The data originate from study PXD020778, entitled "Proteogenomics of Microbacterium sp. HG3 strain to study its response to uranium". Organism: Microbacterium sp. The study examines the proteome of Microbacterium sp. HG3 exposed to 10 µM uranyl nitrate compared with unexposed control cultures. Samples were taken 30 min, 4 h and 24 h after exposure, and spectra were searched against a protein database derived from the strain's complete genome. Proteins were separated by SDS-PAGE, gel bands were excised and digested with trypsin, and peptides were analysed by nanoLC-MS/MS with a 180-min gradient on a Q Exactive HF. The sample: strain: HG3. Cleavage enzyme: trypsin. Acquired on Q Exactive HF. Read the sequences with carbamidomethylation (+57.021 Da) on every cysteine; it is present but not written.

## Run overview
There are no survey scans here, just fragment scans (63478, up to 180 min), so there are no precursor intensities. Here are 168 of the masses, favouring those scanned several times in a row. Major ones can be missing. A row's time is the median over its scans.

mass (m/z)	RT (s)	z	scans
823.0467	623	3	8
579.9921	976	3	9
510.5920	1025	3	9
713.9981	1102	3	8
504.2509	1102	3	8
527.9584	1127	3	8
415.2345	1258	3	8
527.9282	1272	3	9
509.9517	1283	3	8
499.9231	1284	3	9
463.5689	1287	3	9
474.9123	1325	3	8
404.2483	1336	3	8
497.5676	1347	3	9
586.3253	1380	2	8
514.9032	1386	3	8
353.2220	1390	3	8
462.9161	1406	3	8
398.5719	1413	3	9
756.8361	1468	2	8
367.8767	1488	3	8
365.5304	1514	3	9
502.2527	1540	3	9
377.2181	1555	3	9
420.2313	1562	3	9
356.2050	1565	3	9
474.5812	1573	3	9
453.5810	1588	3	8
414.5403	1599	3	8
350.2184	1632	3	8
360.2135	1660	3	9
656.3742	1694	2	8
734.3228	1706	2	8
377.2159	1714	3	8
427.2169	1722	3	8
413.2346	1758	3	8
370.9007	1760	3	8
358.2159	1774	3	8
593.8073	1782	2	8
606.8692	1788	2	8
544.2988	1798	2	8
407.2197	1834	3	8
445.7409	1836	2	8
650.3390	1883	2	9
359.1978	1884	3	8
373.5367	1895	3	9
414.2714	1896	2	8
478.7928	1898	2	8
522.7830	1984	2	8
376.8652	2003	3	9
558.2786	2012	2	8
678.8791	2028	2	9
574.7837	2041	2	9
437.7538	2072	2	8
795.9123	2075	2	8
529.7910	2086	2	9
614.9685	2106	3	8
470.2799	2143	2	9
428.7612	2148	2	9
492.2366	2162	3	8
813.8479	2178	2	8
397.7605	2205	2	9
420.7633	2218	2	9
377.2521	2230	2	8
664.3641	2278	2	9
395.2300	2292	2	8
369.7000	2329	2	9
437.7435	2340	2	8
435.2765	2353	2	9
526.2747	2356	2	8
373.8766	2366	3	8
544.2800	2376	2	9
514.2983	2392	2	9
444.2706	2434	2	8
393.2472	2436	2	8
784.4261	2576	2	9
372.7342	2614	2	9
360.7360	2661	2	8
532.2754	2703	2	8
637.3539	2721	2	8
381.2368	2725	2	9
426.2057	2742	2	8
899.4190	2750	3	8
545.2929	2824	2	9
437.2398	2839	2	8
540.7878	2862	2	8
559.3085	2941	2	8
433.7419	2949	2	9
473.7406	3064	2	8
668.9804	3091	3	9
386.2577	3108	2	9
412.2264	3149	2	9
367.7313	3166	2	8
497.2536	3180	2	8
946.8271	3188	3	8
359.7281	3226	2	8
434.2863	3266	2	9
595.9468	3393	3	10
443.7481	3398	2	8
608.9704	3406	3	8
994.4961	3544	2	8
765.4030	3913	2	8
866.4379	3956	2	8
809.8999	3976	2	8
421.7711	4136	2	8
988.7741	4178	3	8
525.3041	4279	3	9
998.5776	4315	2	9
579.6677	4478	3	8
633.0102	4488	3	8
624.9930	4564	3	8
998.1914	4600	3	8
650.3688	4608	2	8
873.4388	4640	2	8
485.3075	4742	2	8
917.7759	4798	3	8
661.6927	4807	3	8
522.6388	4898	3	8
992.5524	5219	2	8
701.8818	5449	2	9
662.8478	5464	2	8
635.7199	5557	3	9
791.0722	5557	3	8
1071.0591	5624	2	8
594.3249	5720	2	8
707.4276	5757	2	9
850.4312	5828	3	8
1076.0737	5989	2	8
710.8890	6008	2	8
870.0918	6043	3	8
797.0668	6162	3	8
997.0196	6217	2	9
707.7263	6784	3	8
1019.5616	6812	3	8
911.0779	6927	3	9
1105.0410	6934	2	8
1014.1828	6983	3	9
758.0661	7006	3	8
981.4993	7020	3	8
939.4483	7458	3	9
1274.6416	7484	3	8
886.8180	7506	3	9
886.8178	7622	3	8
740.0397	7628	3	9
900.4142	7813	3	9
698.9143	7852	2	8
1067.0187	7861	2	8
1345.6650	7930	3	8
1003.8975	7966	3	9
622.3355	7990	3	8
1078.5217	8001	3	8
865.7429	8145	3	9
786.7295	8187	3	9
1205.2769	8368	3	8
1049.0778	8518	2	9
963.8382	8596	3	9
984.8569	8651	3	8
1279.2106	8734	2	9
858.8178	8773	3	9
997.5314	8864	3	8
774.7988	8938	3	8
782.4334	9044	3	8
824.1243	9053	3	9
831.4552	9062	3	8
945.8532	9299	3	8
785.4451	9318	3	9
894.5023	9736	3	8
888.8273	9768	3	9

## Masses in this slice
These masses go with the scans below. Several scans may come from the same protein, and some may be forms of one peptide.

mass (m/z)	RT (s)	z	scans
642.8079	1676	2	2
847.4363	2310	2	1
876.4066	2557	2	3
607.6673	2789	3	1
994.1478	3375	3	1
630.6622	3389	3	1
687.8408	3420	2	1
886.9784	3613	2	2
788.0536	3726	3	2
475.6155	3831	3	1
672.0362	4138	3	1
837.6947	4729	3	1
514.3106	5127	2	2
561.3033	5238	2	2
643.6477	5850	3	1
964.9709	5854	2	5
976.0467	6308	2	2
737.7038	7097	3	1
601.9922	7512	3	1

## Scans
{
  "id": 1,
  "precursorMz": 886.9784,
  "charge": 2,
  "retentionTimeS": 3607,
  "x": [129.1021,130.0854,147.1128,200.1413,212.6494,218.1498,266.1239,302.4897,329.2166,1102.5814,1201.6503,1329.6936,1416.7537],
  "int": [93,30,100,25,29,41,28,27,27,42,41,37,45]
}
Fragment assignments:
y(1): 147.1128
y(2): 218.1498
y(10): 1102.5814
y(11): 1201.6503
y(14): 1416.7537
y(1)-NH3: 130.0854
a(2): 129.1021
Plausible peptides:
1. VGSLSGAVQTLRDEAAAK | probable, 90%

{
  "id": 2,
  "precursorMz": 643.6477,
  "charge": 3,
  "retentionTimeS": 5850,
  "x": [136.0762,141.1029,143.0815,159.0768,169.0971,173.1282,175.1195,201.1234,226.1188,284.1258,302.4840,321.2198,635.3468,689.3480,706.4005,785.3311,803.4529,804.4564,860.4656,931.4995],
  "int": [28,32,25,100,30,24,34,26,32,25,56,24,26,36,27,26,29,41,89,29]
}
Fragment assignments:
y(1): 175.1195
y(5): 635.3468
y(6): 706.4005
y(7): 803.4529
y(8): 860.4656
y(9): 931.4995
b(2): 159.0768
b(8): 785.3311
PA-CO internal: 141.1029
AA internal: 143.0815
PA internal: 169.0971
AGP internal: 226.1188
PDA internal: 284.1258
Plausible peptides:
1. SADDPDALAAAAGPAEAFLR | probable, 90%

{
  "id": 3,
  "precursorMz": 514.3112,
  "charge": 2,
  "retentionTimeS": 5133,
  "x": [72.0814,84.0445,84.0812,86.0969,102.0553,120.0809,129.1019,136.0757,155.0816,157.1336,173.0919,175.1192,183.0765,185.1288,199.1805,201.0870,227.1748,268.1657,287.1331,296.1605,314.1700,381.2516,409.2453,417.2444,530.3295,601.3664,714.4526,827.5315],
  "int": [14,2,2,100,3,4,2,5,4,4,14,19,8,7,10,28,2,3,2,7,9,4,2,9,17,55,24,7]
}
Fragment assignments:
y(1): 175.1192
y(3): 417.2444
y(4): 530.3295
y(5): 601.3664
y(6): 714.4526
y(7): 827.5315
b(2): 201.0870
b(3): 314.1700
y(2)-NH3: 287.1331
b(2)-H2O: 183.0765
b(3)-H2O: 296.1605
b(4)-H2O: 409.2453
a(1): 102.0553
a(2): 173.0919
AL-CO internal: 157.1336
AL internal: 185.1288
LI-CO internal: 199.1805
LI internal: 227.1748
immonium E-H2O: 84.0445
immonium L/I: 86.0969
Plausible peptides:
1. EALIALLER | secure, 99%

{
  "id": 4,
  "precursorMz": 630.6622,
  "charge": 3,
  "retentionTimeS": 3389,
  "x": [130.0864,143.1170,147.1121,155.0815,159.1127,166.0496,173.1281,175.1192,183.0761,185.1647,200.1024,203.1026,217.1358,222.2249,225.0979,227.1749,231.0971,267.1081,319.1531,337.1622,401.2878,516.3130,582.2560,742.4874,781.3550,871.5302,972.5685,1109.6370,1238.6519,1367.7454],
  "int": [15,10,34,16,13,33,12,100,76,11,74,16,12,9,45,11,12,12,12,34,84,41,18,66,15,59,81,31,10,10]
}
Fragment assignments:
y(1): 175.1192
y(3): 401.2878
y(4): 516.3130
y(6): 742.4874
y(7): 871.5302
y(8): 972.5685
y(9): 1109.6370
y(10): 1238.6519
b(2): 200.1024
b(3): 337.1622
b(7): 781.3550
b(2)-NH3: 183.0761
b(3)-H2O: 319.1531
TE-CO internal: 203.1026
HS internal: 225.0979
IL internal: 227.1749
TE internal: 231.0971
EH internal: 267.1081
Plausible peptides:
1. AQHSVEEHTEILDLIR | secure, 99%

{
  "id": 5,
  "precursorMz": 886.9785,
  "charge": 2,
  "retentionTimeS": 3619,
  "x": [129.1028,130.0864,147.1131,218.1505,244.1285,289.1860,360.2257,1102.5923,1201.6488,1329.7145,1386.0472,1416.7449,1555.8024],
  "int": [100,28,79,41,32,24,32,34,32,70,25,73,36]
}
Same precursor as scan 1 and at about the same time. The peaks in common include that scan's y(1), y(2), y(10), y(11) and y(14).
Fragment assignments:
y(1): 147.1131
y(2): 218.1505
y(3): 289.1860
y(4): 360.2257
y(10): 1102.5923
y(11): 1201.6488
y(13): 1329.7145
y(14): 1416.7449
b(3): 244.1285
b(16): 1555.8024
y(1)-NH3: 130.0864
a(2): 129.1028
Plausible peptides:
1. VGSLSGAVQTLRDEAAAK | secure, 99%

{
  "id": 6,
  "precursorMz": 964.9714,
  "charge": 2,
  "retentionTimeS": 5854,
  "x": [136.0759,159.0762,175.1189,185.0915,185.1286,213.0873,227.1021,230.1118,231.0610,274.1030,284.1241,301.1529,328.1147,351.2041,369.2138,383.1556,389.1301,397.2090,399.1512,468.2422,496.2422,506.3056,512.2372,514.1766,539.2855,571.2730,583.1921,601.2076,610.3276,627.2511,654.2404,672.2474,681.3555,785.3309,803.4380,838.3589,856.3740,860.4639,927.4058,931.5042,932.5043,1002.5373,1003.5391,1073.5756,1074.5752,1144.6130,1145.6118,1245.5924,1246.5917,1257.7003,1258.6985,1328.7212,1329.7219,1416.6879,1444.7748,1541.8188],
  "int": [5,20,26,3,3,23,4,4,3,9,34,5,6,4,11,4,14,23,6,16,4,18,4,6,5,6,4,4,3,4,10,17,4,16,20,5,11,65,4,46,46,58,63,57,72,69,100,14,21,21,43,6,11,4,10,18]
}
The same neutral mass as scan 2, in a different charge state and at about the same time. Shared peaks include that scan's b(2), b(8), y(1), y(7), y(8) and y(9).
Fragment assignments:
y(1): 175.1189
y(4): 506.3056
y(7): 803.4380
y(8): 860.4639
y(9): 931.5042
y(10): 1002.5373
y(11): 1073.5756
y(12): 1144.6130
y(13): 1257.7003
y(14): 1328.7212
b(2): 159.0762
b(3): 274.1030
b(4): 389.1301
b(6): 601.2076
b(7): 672.2474
b(8): 785.3309
b(9): 856.3740
b(10): 927.4058
b(7)-H2O: 654.2404
b(9)-H2O: 838.3589
DP-CO internal: 185.0915
AL internal: 185.1286
DP internal: 213.0873
DD internal: 231.0610
PDA internal: 284.1241
DDP internal: 328.1147
PDAL internal: 397.2090
ADDP internal: 399.1512
PDALA internal: 468.2422
PDALAA internal: 539.2855
y(9) 13C: 932.5043
y(10) 13C: 1003.5391
y(11) 13C: 1074.5752
Plausible peptides:
1. SADDPDALAAAAGPAEAFLR | secure, 99%

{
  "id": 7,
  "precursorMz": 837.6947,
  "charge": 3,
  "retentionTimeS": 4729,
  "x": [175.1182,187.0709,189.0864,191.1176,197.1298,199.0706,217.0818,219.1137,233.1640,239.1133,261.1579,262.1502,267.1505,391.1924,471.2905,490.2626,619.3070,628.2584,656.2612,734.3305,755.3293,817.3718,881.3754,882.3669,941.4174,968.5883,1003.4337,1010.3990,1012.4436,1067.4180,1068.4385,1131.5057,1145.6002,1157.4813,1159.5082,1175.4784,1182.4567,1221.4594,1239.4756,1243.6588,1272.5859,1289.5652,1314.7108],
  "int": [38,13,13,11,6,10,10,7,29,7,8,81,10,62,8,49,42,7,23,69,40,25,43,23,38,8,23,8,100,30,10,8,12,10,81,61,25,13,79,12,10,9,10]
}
Fragment assignments:
y(1): 175.1182
y(2): 262.1502
y(3): 391.1924
y(4): 490.2626
y(5): 619.3070
y(6): 734.3305
y(7): 881.3754
y(8): 1010.3990
y(9): 1067.4180
y(10): 1182.4567
y(11): 1239.4756
b(2): 217.0818
b(6): 656.2612
b(7): 755.3293
b(8): 941.4174
b(9): 1012.4436
b(10): 1159.5082
b(11): 1272.5859
y(7)-CH4SO: 817.3718
y(9)-CH4SO: 1003.4337
y(11)-CH4SO: 1175.4784
y(11)-H2O: 1221.4594
b(2)-H2O: 199.0706
a(2): 189.0864
GE internal: 187.0709
AF-CO internal: 191.1176
AF internal: 219.1137
FL-CO internal: 233.1640
FL internal: 261.1579
Plausible peptides:
1. DTSQSHVWAFLGDGEM(+15.99)DEVESR | secure, 99%

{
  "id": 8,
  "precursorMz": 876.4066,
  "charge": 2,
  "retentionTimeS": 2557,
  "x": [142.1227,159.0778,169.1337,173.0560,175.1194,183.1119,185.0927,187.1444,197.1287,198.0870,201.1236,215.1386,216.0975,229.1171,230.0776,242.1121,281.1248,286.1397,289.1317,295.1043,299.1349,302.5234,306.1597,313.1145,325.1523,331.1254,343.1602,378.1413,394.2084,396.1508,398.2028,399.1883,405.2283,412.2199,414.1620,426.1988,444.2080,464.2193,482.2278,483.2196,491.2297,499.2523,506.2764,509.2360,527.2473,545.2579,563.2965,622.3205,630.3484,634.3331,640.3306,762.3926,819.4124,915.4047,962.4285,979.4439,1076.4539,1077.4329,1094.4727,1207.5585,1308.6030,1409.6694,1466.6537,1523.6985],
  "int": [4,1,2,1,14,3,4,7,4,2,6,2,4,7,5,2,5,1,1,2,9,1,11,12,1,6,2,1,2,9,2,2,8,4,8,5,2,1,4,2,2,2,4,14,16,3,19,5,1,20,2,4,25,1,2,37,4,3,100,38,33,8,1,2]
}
Fragment assignments:
y(1): 175.1194
y(2): 306.1597
y(3): 405.2283
y(4): 506.2764
y(5): 563.2965
y(6): 634.3331
y(7): 762.3926
y(8): 819.4124
y(9): 979.4439
y(10): 1094.4727
y(11): 1207.5585
y(12): 1308.6030
y(15): 1523.6985
b(2): 229.1171
b(3): 286.1397
b(4): 343.1602
b(5): 444.2080
b(6): 545.2579
y(2)-NH3: 289.1317
y(9)-NH3: 962.4285
y(10)-H2O: 1076.4539
y(10)-NH3: 1077.4329
b(4)-H2O: 325.1523
b(5)-H2O: 426.1988
b(6)-H2O: 527.2473
b(7)-H2O: 640.3306
a(2): 201.1236
GT internal: 159.0778
DG internal: 173.0560
TI-CO internal: 187.1444
TI-H2O internal: 197.1287
GGT-H2O internal: 198.0870
TI internal: 215.1386
GGT internal: 216.0975
DGG internal: 230.0776
DGGT internal: 331.1254
Plausible peptides:
1. LDGGTTIDCGQAGTVMR | secure, 99%

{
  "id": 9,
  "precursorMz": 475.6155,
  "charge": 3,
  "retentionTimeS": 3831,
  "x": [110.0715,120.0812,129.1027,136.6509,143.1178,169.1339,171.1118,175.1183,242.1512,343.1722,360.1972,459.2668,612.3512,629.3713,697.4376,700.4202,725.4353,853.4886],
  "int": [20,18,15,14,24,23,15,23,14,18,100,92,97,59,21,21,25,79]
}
Fragment assignments:
y(1): 175.1183
y(4): 360.1972
y(5): 459.2668
y(7): 629.3713
y(8): 700.4202
b(3): 343.1722
b(6): 612.3512
b(7): 725.4353
b(9): 853.4886
a(7): 697.4376
GL-CO internal: 143.1178
GL internal: 171.1118
GLA internal: 242.1512
Plausible peptides:
1. RGEIVGLAGLVGAGR | secure, 99%

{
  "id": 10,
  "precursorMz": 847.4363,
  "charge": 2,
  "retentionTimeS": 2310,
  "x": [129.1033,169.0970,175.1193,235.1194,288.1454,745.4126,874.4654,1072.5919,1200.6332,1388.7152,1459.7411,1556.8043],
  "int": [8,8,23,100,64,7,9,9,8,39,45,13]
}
Fragment assignments:
y(1): 175.1193
y(8): 874.4654
y(10): 1072.5919
y(13): 1388.7152
y(14): 1459.7411
y(15): 1556.8043
b(2): 235.1194
b(3)-H2O: 288.1454
PA internal: 169.0970
Plausible peptides:
1. HPAGMQVVLGTTTPER | probable, 90%

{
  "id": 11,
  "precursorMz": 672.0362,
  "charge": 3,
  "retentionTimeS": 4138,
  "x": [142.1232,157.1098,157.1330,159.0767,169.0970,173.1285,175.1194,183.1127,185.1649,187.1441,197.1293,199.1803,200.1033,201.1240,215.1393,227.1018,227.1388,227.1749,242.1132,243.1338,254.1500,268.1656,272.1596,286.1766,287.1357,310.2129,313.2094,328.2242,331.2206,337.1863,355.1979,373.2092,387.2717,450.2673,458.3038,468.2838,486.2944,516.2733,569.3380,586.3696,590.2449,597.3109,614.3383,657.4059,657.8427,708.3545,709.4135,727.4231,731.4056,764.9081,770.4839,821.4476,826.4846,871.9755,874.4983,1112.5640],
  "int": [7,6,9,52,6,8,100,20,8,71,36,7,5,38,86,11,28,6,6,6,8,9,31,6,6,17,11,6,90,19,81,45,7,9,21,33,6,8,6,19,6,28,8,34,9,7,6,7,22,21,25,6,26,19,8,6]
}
Fragment assignments:
y(1): 175.1194
y(2): 331.2206
y(5): 614.3383
y(6): 727.4231
y(7): 826.4846
y(12)++: 657.8427
y(14)++: 764.9081
y(15)++: 821.4476
y(16)++: 871.9755
b(2): 159.0767
b(3): 272.1596
b(4): 373.2092
b(5): 486.2944
y(1)-H2O: 157.1098
y(2)-H2O: 313.2094
y(5)-NH3: 597.3109
y(6)-H2O: 709.4135
y(10)-NH3: 1112.5640
b(3)-H2O: 254.1500
b(4)-H2O: 355.1979
b(5)-H2O: 468.2838
PA internal: 169.0970
IT-CO internal: 187.1441
IT-H2O internal: 197.1293
LL-CO internal: 199.1803
IT internal: 215.1393
LL internal: 227.1749
AIT-H2O internal: 268.1656
AIT internal: 286.1766
TGQ internal: 287.1357
VLP internal: 310.2129
ITL internal: 328.2242
Plausible peptides:
1. SAITLLTGQTSDVLPADRR | secure, 99%

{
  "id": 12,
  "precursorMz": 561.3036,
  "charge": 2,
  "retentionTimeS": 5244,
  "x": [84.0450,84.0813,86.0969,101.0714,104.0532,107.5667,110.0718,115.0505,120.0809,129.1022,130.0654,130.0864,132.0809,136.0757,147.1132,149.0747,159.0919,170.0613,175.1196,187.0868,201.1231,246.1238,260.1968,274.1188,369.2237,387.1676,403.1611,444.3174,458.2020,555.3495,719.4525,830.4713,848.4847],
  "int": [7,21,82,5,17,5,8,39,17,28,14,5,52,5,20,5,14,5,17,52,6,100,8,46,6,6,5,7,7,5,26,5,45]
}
Fragment assignments:
y(1): 147.1132
y(2): 260.1968
y(4): 444.3174
y(7): 848.4847
b(2): 274.1188
b(3): 403.1611
y(1)-H2O: 129.1022
y(1)-NH3: 130.0864
y(5)-NH3: 555.3495
y(7)-H2O: 830.4713
a(2): 246.1238
immonium E-H2O: 84.0450
immonium K-NH3: 84.0813
immonium L/I: 86.0969
immonium Q: 101.0714
immonium F: 120.0809
immonium W: 159.0919
Plausible peptides:
1. SWEFQALLK | secure, 99%

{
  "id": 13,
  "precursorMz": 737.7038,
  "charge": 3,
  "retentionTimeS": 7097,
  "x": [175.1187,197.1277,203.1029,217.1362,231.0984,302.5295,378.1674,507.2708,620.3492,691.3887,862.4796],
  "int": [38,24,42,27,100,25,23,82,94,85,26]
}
Fragment assignments:
y(1): 175.1187
y(5): 507.2708
y(6): 620.3492
y(7): 691.3887
b(2): 231.0984
b(3): 378.1674
a(2): 203.1029
Plausible peptides:
1. TEFEPWREAFNLALGGFAR | probable, 90%

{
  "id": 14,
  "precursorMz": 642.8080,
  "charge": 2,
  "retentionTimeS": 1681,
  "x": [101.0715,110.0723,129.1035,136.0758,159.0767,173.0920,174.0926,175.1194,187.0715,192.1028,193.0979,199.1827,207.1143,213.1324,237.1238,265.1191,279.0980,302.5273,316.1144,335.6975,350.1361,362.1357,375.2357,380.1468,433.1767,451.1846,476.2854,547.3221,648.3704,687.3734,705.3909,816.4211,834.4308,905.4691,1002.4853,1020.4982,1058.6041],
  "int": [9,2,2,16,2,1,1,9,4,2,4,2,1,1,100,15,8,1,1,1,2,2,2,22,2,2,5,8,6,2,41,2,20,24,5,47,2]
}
Fragment assignments:
y(1): 175.1194
y(3): 375.2357
y(4): 476.2854
y(5): 547.3221
y(6): 648.3704
y(7): 705.3909
y(8): 834.4308
y(9): 905.4691
y(10): 1020.4982
b(2): 265.1191
b(3): 380.1468
b(4): 451.1846
y(7)-H2O: 687.3734
y(8)-H2O: 816.4211
y(10)-H2O: 1002.4853
b(3)-H2O: 362.1357
b(4)-H2O: 433.1767
a(2): 237.1238
GT internal: 159.0767
TA internal: 173.0920
DA internal: 187.0715
YD internal: 279.0980
DAE internal: 316.1144
YDA internal: 350.1361
immonium Y: 136.0758
Plausible peptides:
1. TYDAEGTATSLR | secure, 99%

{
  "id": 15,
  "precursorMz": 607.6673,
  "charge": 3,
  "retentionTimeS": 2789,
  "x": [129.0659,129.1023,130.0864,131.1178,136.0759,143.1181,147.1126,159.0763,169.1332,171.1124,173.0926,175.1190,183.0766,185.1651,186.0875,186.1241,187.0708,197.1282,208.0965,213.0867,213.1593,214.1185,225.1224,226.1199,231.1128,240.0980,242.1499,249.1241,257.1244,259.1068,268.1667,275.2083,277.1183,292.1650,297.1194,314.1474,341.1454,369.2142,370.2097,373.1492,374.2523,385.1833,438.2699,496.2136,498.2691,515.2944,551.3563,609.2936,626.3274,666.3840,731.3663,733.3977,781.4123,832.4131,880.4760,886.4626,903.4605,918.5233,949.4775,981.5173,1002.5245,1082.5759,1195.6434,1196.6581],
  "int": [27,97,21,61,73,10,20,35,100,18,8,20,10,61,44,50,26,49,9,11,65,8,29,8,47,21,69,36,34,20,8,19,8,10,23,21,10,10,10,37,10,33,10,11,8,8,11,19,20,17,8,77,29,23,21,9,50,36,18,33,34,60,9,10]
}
Fragment assignments:
y(1): 147.1126
y(2): 275.2083
y(3): 438.2699
y(4): 551.3563
y(5): 666.3840
y(6): 781.4123
y(7): 880.4760
y(8): 981.5173
y(9): 1082.5759
b(2): 242.1499
b(4): 370.2097
b(5): 498.2691
b(6): 626.3274
y(1)-H2O: 129.1023
y(1)-NH3: 130.0864
b(2)-NH3: 225.1224
b(6)-NH3: 609.2936
QAG internal: 257.1244
GQQ internal: 314.1474
QAGQ internal: 385.1833
immonium Y: 136.0759
Plausible peptides:
1. IQAGQQITTVDDLYKK | probable, 90%
Likely also present: VLVATDLAQER (2+), giving y(1) 175.1190, b(2) 213.1593, y(6) 731.3663, y(7) 832.4131, y(8) 903.4605, y(9) 1002.5245

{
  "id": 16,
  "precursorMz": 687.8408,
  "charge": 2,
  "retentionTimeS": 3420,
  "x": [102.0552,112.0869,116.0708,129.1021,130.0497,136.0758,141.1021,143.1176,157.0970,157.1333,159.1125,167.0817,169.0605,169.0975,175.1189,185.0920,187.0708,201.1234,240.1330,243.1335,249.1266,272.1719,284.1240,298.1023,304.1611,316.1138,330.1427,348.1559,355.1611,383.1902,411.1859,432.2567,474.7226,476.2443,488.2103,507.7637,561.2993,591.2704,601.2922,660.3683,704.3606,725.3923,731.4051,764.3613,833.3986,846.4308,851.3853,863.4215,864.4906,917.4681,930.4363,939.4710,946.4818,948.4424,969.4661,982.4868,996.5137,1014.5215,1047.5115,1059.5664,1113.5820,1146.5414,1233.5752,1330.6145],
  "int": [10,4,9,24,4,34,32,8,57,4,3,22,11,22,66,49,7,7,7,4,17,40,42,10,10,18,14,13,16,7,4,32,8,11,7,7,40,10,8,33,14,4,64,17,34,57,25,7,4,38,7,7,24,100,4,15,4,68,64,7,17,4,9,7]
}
Fragment assignments:
y(1): 175.1189
y(2): 304.1611
y(4): 476.2443
y(5): 591.2704
y(6): 704.3606
y(7): 833.3986
y(8): 946.4818
y(9): 1059.5664
b(2): 187.0708
b(3): 316.1138
b(2)-H2O: 169.0605
b(3)-H2O: 298.1023
b(4)-H2O: 411.1859
a(1): 102.0552
immonium R-NH3: 112.0869
Plausible peptides:
1. EGEIIELDTAER | secure, 99%

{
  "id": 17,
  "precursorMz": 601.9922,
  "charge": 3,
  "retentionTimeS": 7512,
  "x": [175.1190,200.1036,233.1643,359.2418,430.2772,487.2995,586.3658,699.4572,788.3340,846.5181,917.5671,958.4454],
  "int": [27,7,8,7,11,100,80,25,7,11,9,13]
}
Fragment assignments:
y(1): 175.1190
y(3): 359.2418
y(4): 430.2772
y(5): 487.2995
y(6): 586.3658
y(7): 699.4572
y(8): 846.5181
y(9): 917.5671
b(8): 788.3340
b(10): 958.4454
GAA internal: 200.1036
Plausible peptides:
1. SGGESQELVAFIVGAALR | secure, 99%

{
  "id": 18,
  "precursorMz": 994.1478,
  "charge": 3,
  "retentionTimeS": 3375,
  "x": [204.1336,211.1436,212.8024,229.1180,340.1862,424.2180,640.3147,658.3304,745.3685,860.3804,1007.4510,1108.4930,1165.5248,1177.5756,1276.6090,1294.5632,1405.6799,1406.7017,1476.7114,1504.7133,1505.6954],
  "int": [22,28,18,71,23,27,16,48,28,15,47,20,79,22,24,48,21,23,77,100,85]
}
Fragment assignments:
y(2): 204.1336
y(4): 424.2180
y(6): 658.3304
y(7): 745.3685
y(8): 860.3804
y(9): 1007.4510
y(10): 1108.4930
y(11): 1165.5248
y(12): 1294.5632
y(14): 1504.7133
b(2): 229.1180
b(11): 1177.5756
b(13): 1405.6799
b(14): 1476.7114
PI internal: 211.1436
PIE internal: 340.1862
Plausible peptides:
1. VEITAHNHGFAVEAPIEGTFDSPHGYGK | probable, 90%

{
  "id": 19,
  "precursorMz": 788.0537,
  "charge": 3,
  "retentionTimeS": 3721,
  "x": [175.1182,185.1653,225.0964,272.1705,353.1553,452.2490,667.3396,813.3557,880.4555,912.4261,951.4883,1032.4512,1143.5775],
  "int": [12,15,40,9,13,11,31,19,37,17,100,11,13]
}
Fragment assignments:
y(4): 452.2490
y(6): 667.3396
y(8): 880.4555
y(9): 951.4883
b(2): 225.0964
b(3): 353.1553
b(7): 813.3557
b(8): 912.4261
Plausible peptides:
1. SHQTMLDVTGNNIANVNTTGFK | probable, 90%

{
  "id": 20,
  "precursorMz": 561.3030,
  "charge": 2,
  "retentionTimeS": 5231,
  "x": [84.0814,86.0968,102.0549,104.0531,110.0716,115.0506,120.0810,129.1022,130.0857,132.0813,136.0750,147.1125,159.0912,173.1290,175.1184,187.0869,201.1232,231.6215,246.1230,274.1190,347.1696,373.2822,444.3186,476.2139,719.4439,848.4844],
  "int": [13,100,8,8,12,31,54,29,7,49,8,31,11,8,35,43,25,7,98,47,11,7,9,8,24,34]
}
The same precursor as scan 12 and at about the same time. The peaks in common include that scan's b(2), y(1), y(4) and y(7).
Fragment assignments:
y(1): 147.1125
y(3): 373.2822
y(4): 444.3186
y(6): 719.4439
y(7): 848.4844
b(2): 274.1190
y(1)-H2O: 129.1022
y(1)-NH3: 130.0857
a(2): 246.1230
FQA internal: 347.1696
EFQA internal: 476.2139
immonium K-NH3: 84.0814
immonium L/I: 86.0968
immonium E: 102.0549
immonium F: 120.0810
immonium W: 159.0912
Plausible peptides:
1. SWEFQALLK | secure, 99%

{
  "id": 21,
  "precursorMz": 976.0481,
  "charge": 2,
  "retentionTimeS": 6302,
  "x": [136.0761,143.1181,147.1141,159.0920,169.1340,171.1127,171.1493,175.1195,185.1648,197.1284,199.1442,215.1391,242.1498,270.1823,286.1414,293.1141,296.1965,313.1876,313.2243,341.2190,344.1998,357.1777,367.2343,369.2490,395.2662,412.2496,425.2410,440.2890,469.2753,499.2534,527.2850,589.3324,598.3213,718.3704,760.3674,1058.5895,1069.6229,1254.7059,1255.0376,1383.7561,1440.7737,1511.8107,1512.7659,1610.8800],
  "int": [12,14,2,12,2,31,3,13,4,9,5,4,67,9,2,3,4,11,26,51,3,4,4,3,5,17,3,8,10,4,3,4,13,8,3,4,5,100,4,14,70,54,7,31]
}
Fragment assignments:
y(1): 175.1195
y(5): 589.3324
y(6): 718.3704
y(9): 1058.5895
y(11): 1254.7059
y(12): 1383.7561
y(13): 1440.7737
y(14): 1511.8107
y(15): 1610.8800
b(2): 171.1127
b(3): 242.1498
b(4): 341.2190
b(5): 440.2890
a(2): 143.1181
a(4): 313.2243
PV-CO internal: 169.1340
VV-CO internal: 171.1493
PV internal: 197.1284
VV internal: 199.1442
TL internal: 215.1391
AVV internal: 270.1823
VAGE internal: 357.1777
Plausible peptides:
1. VAAVVAGEPVNLIETLAER | secure, 99%

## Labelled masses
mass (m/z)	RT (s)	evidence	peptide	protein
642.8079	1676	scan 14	TYDAEGTATSLR	Flagellar hook protein FlgE (A0AAJ5VCW1)
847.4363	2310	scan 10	HPAGMQVVLGTTTPER	-
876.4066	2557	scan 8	LDGGTTIDCGQAGTVMR	-
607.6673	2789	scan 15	IQAGQQITTVDDLYKK	AAA family ATPase (A0ACD4B231)
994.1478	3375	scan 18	VEITAHNHGFAVEAPIEGTFDSPHGYGK	-
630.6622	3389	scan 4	AQHSVEEHTEILDLIR	GntR family transcriptional regulator (A0AAD3X1N3)
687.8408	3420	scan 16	EGEIIELDTAER	-
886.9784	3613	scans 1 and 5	VGSLSGAVQTLRDEAAAK	-
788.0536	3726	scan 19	SHQTMLDVTGNNIANVNTTGFK	Flagellar hook protein FlgE (A0AAJ5VCW1)
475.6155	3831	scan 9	RGEIVGLAGLVGAGR	-
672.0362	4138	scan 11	SAITLLTGQTSDVLPADRR	Bifunctional [glutamine synthetase] adenylyltransferase/[glutamine synthetase]-adenylyl-L-tyrosine phosphorylase (A0AAD4A0E2)
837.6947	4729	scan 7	DTSQSHVWAFLGDGEM(+15.99)DEVESR	-
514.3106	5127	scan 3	EALIALLER	-
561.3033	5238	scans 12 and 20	SWEFQALLK	Bifunctional [glutamine synthetase] adenylyltransferase/[glutamine synthetase]-adenylyl-L-tyrosine phosphorylase (A0AAD4A0E2)
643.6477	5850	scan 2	SADDPDALAAAAGPAEAFLR	-
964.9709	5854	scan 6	SADDPDALAAAAGPAEAFLR	-
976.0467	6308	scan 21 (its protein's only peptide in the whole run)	VAAVVAGEPVNLIETLAER	folB (rests on one peptide)
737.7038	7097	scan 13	TEFEPWREAFNLALGGFAR	AAA family ATPase (A0ACD4B231)
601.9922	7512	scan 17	SGGESQELVAFIVGAALR	AAA family ATPase (A0ACD4B231)

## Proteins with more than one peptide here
- Scans 11, 12 and 20: 2 peptides of Bifunctional [glutamine synthetase] adenylyltransferase/[glutamine synthetase]-adenylyl-L-tyrosine phosphorylase (F6W70_08990, A0AAD4A0E2, Microbacterium maritypicum). These scans cover residues 305-313 and 933-951 of its 991 residues.
- Scans 13, 15 and 17: 3 peptides of AAA family ATPase (NMQ05_09970, A0ACD4B231, Microbacterium maritypicum). These scans cover residues 227-242, 501-519 and 1015-1032 of its 1119 residues.
- Scans 14 and 19: 2 peptides of Flagellar hook protein FlgE (PWF71_04365, A0AAJ5VCW1, Microbacterium maritypicum). These scans cover residues 14-35 and 191-202 of its 386 residues.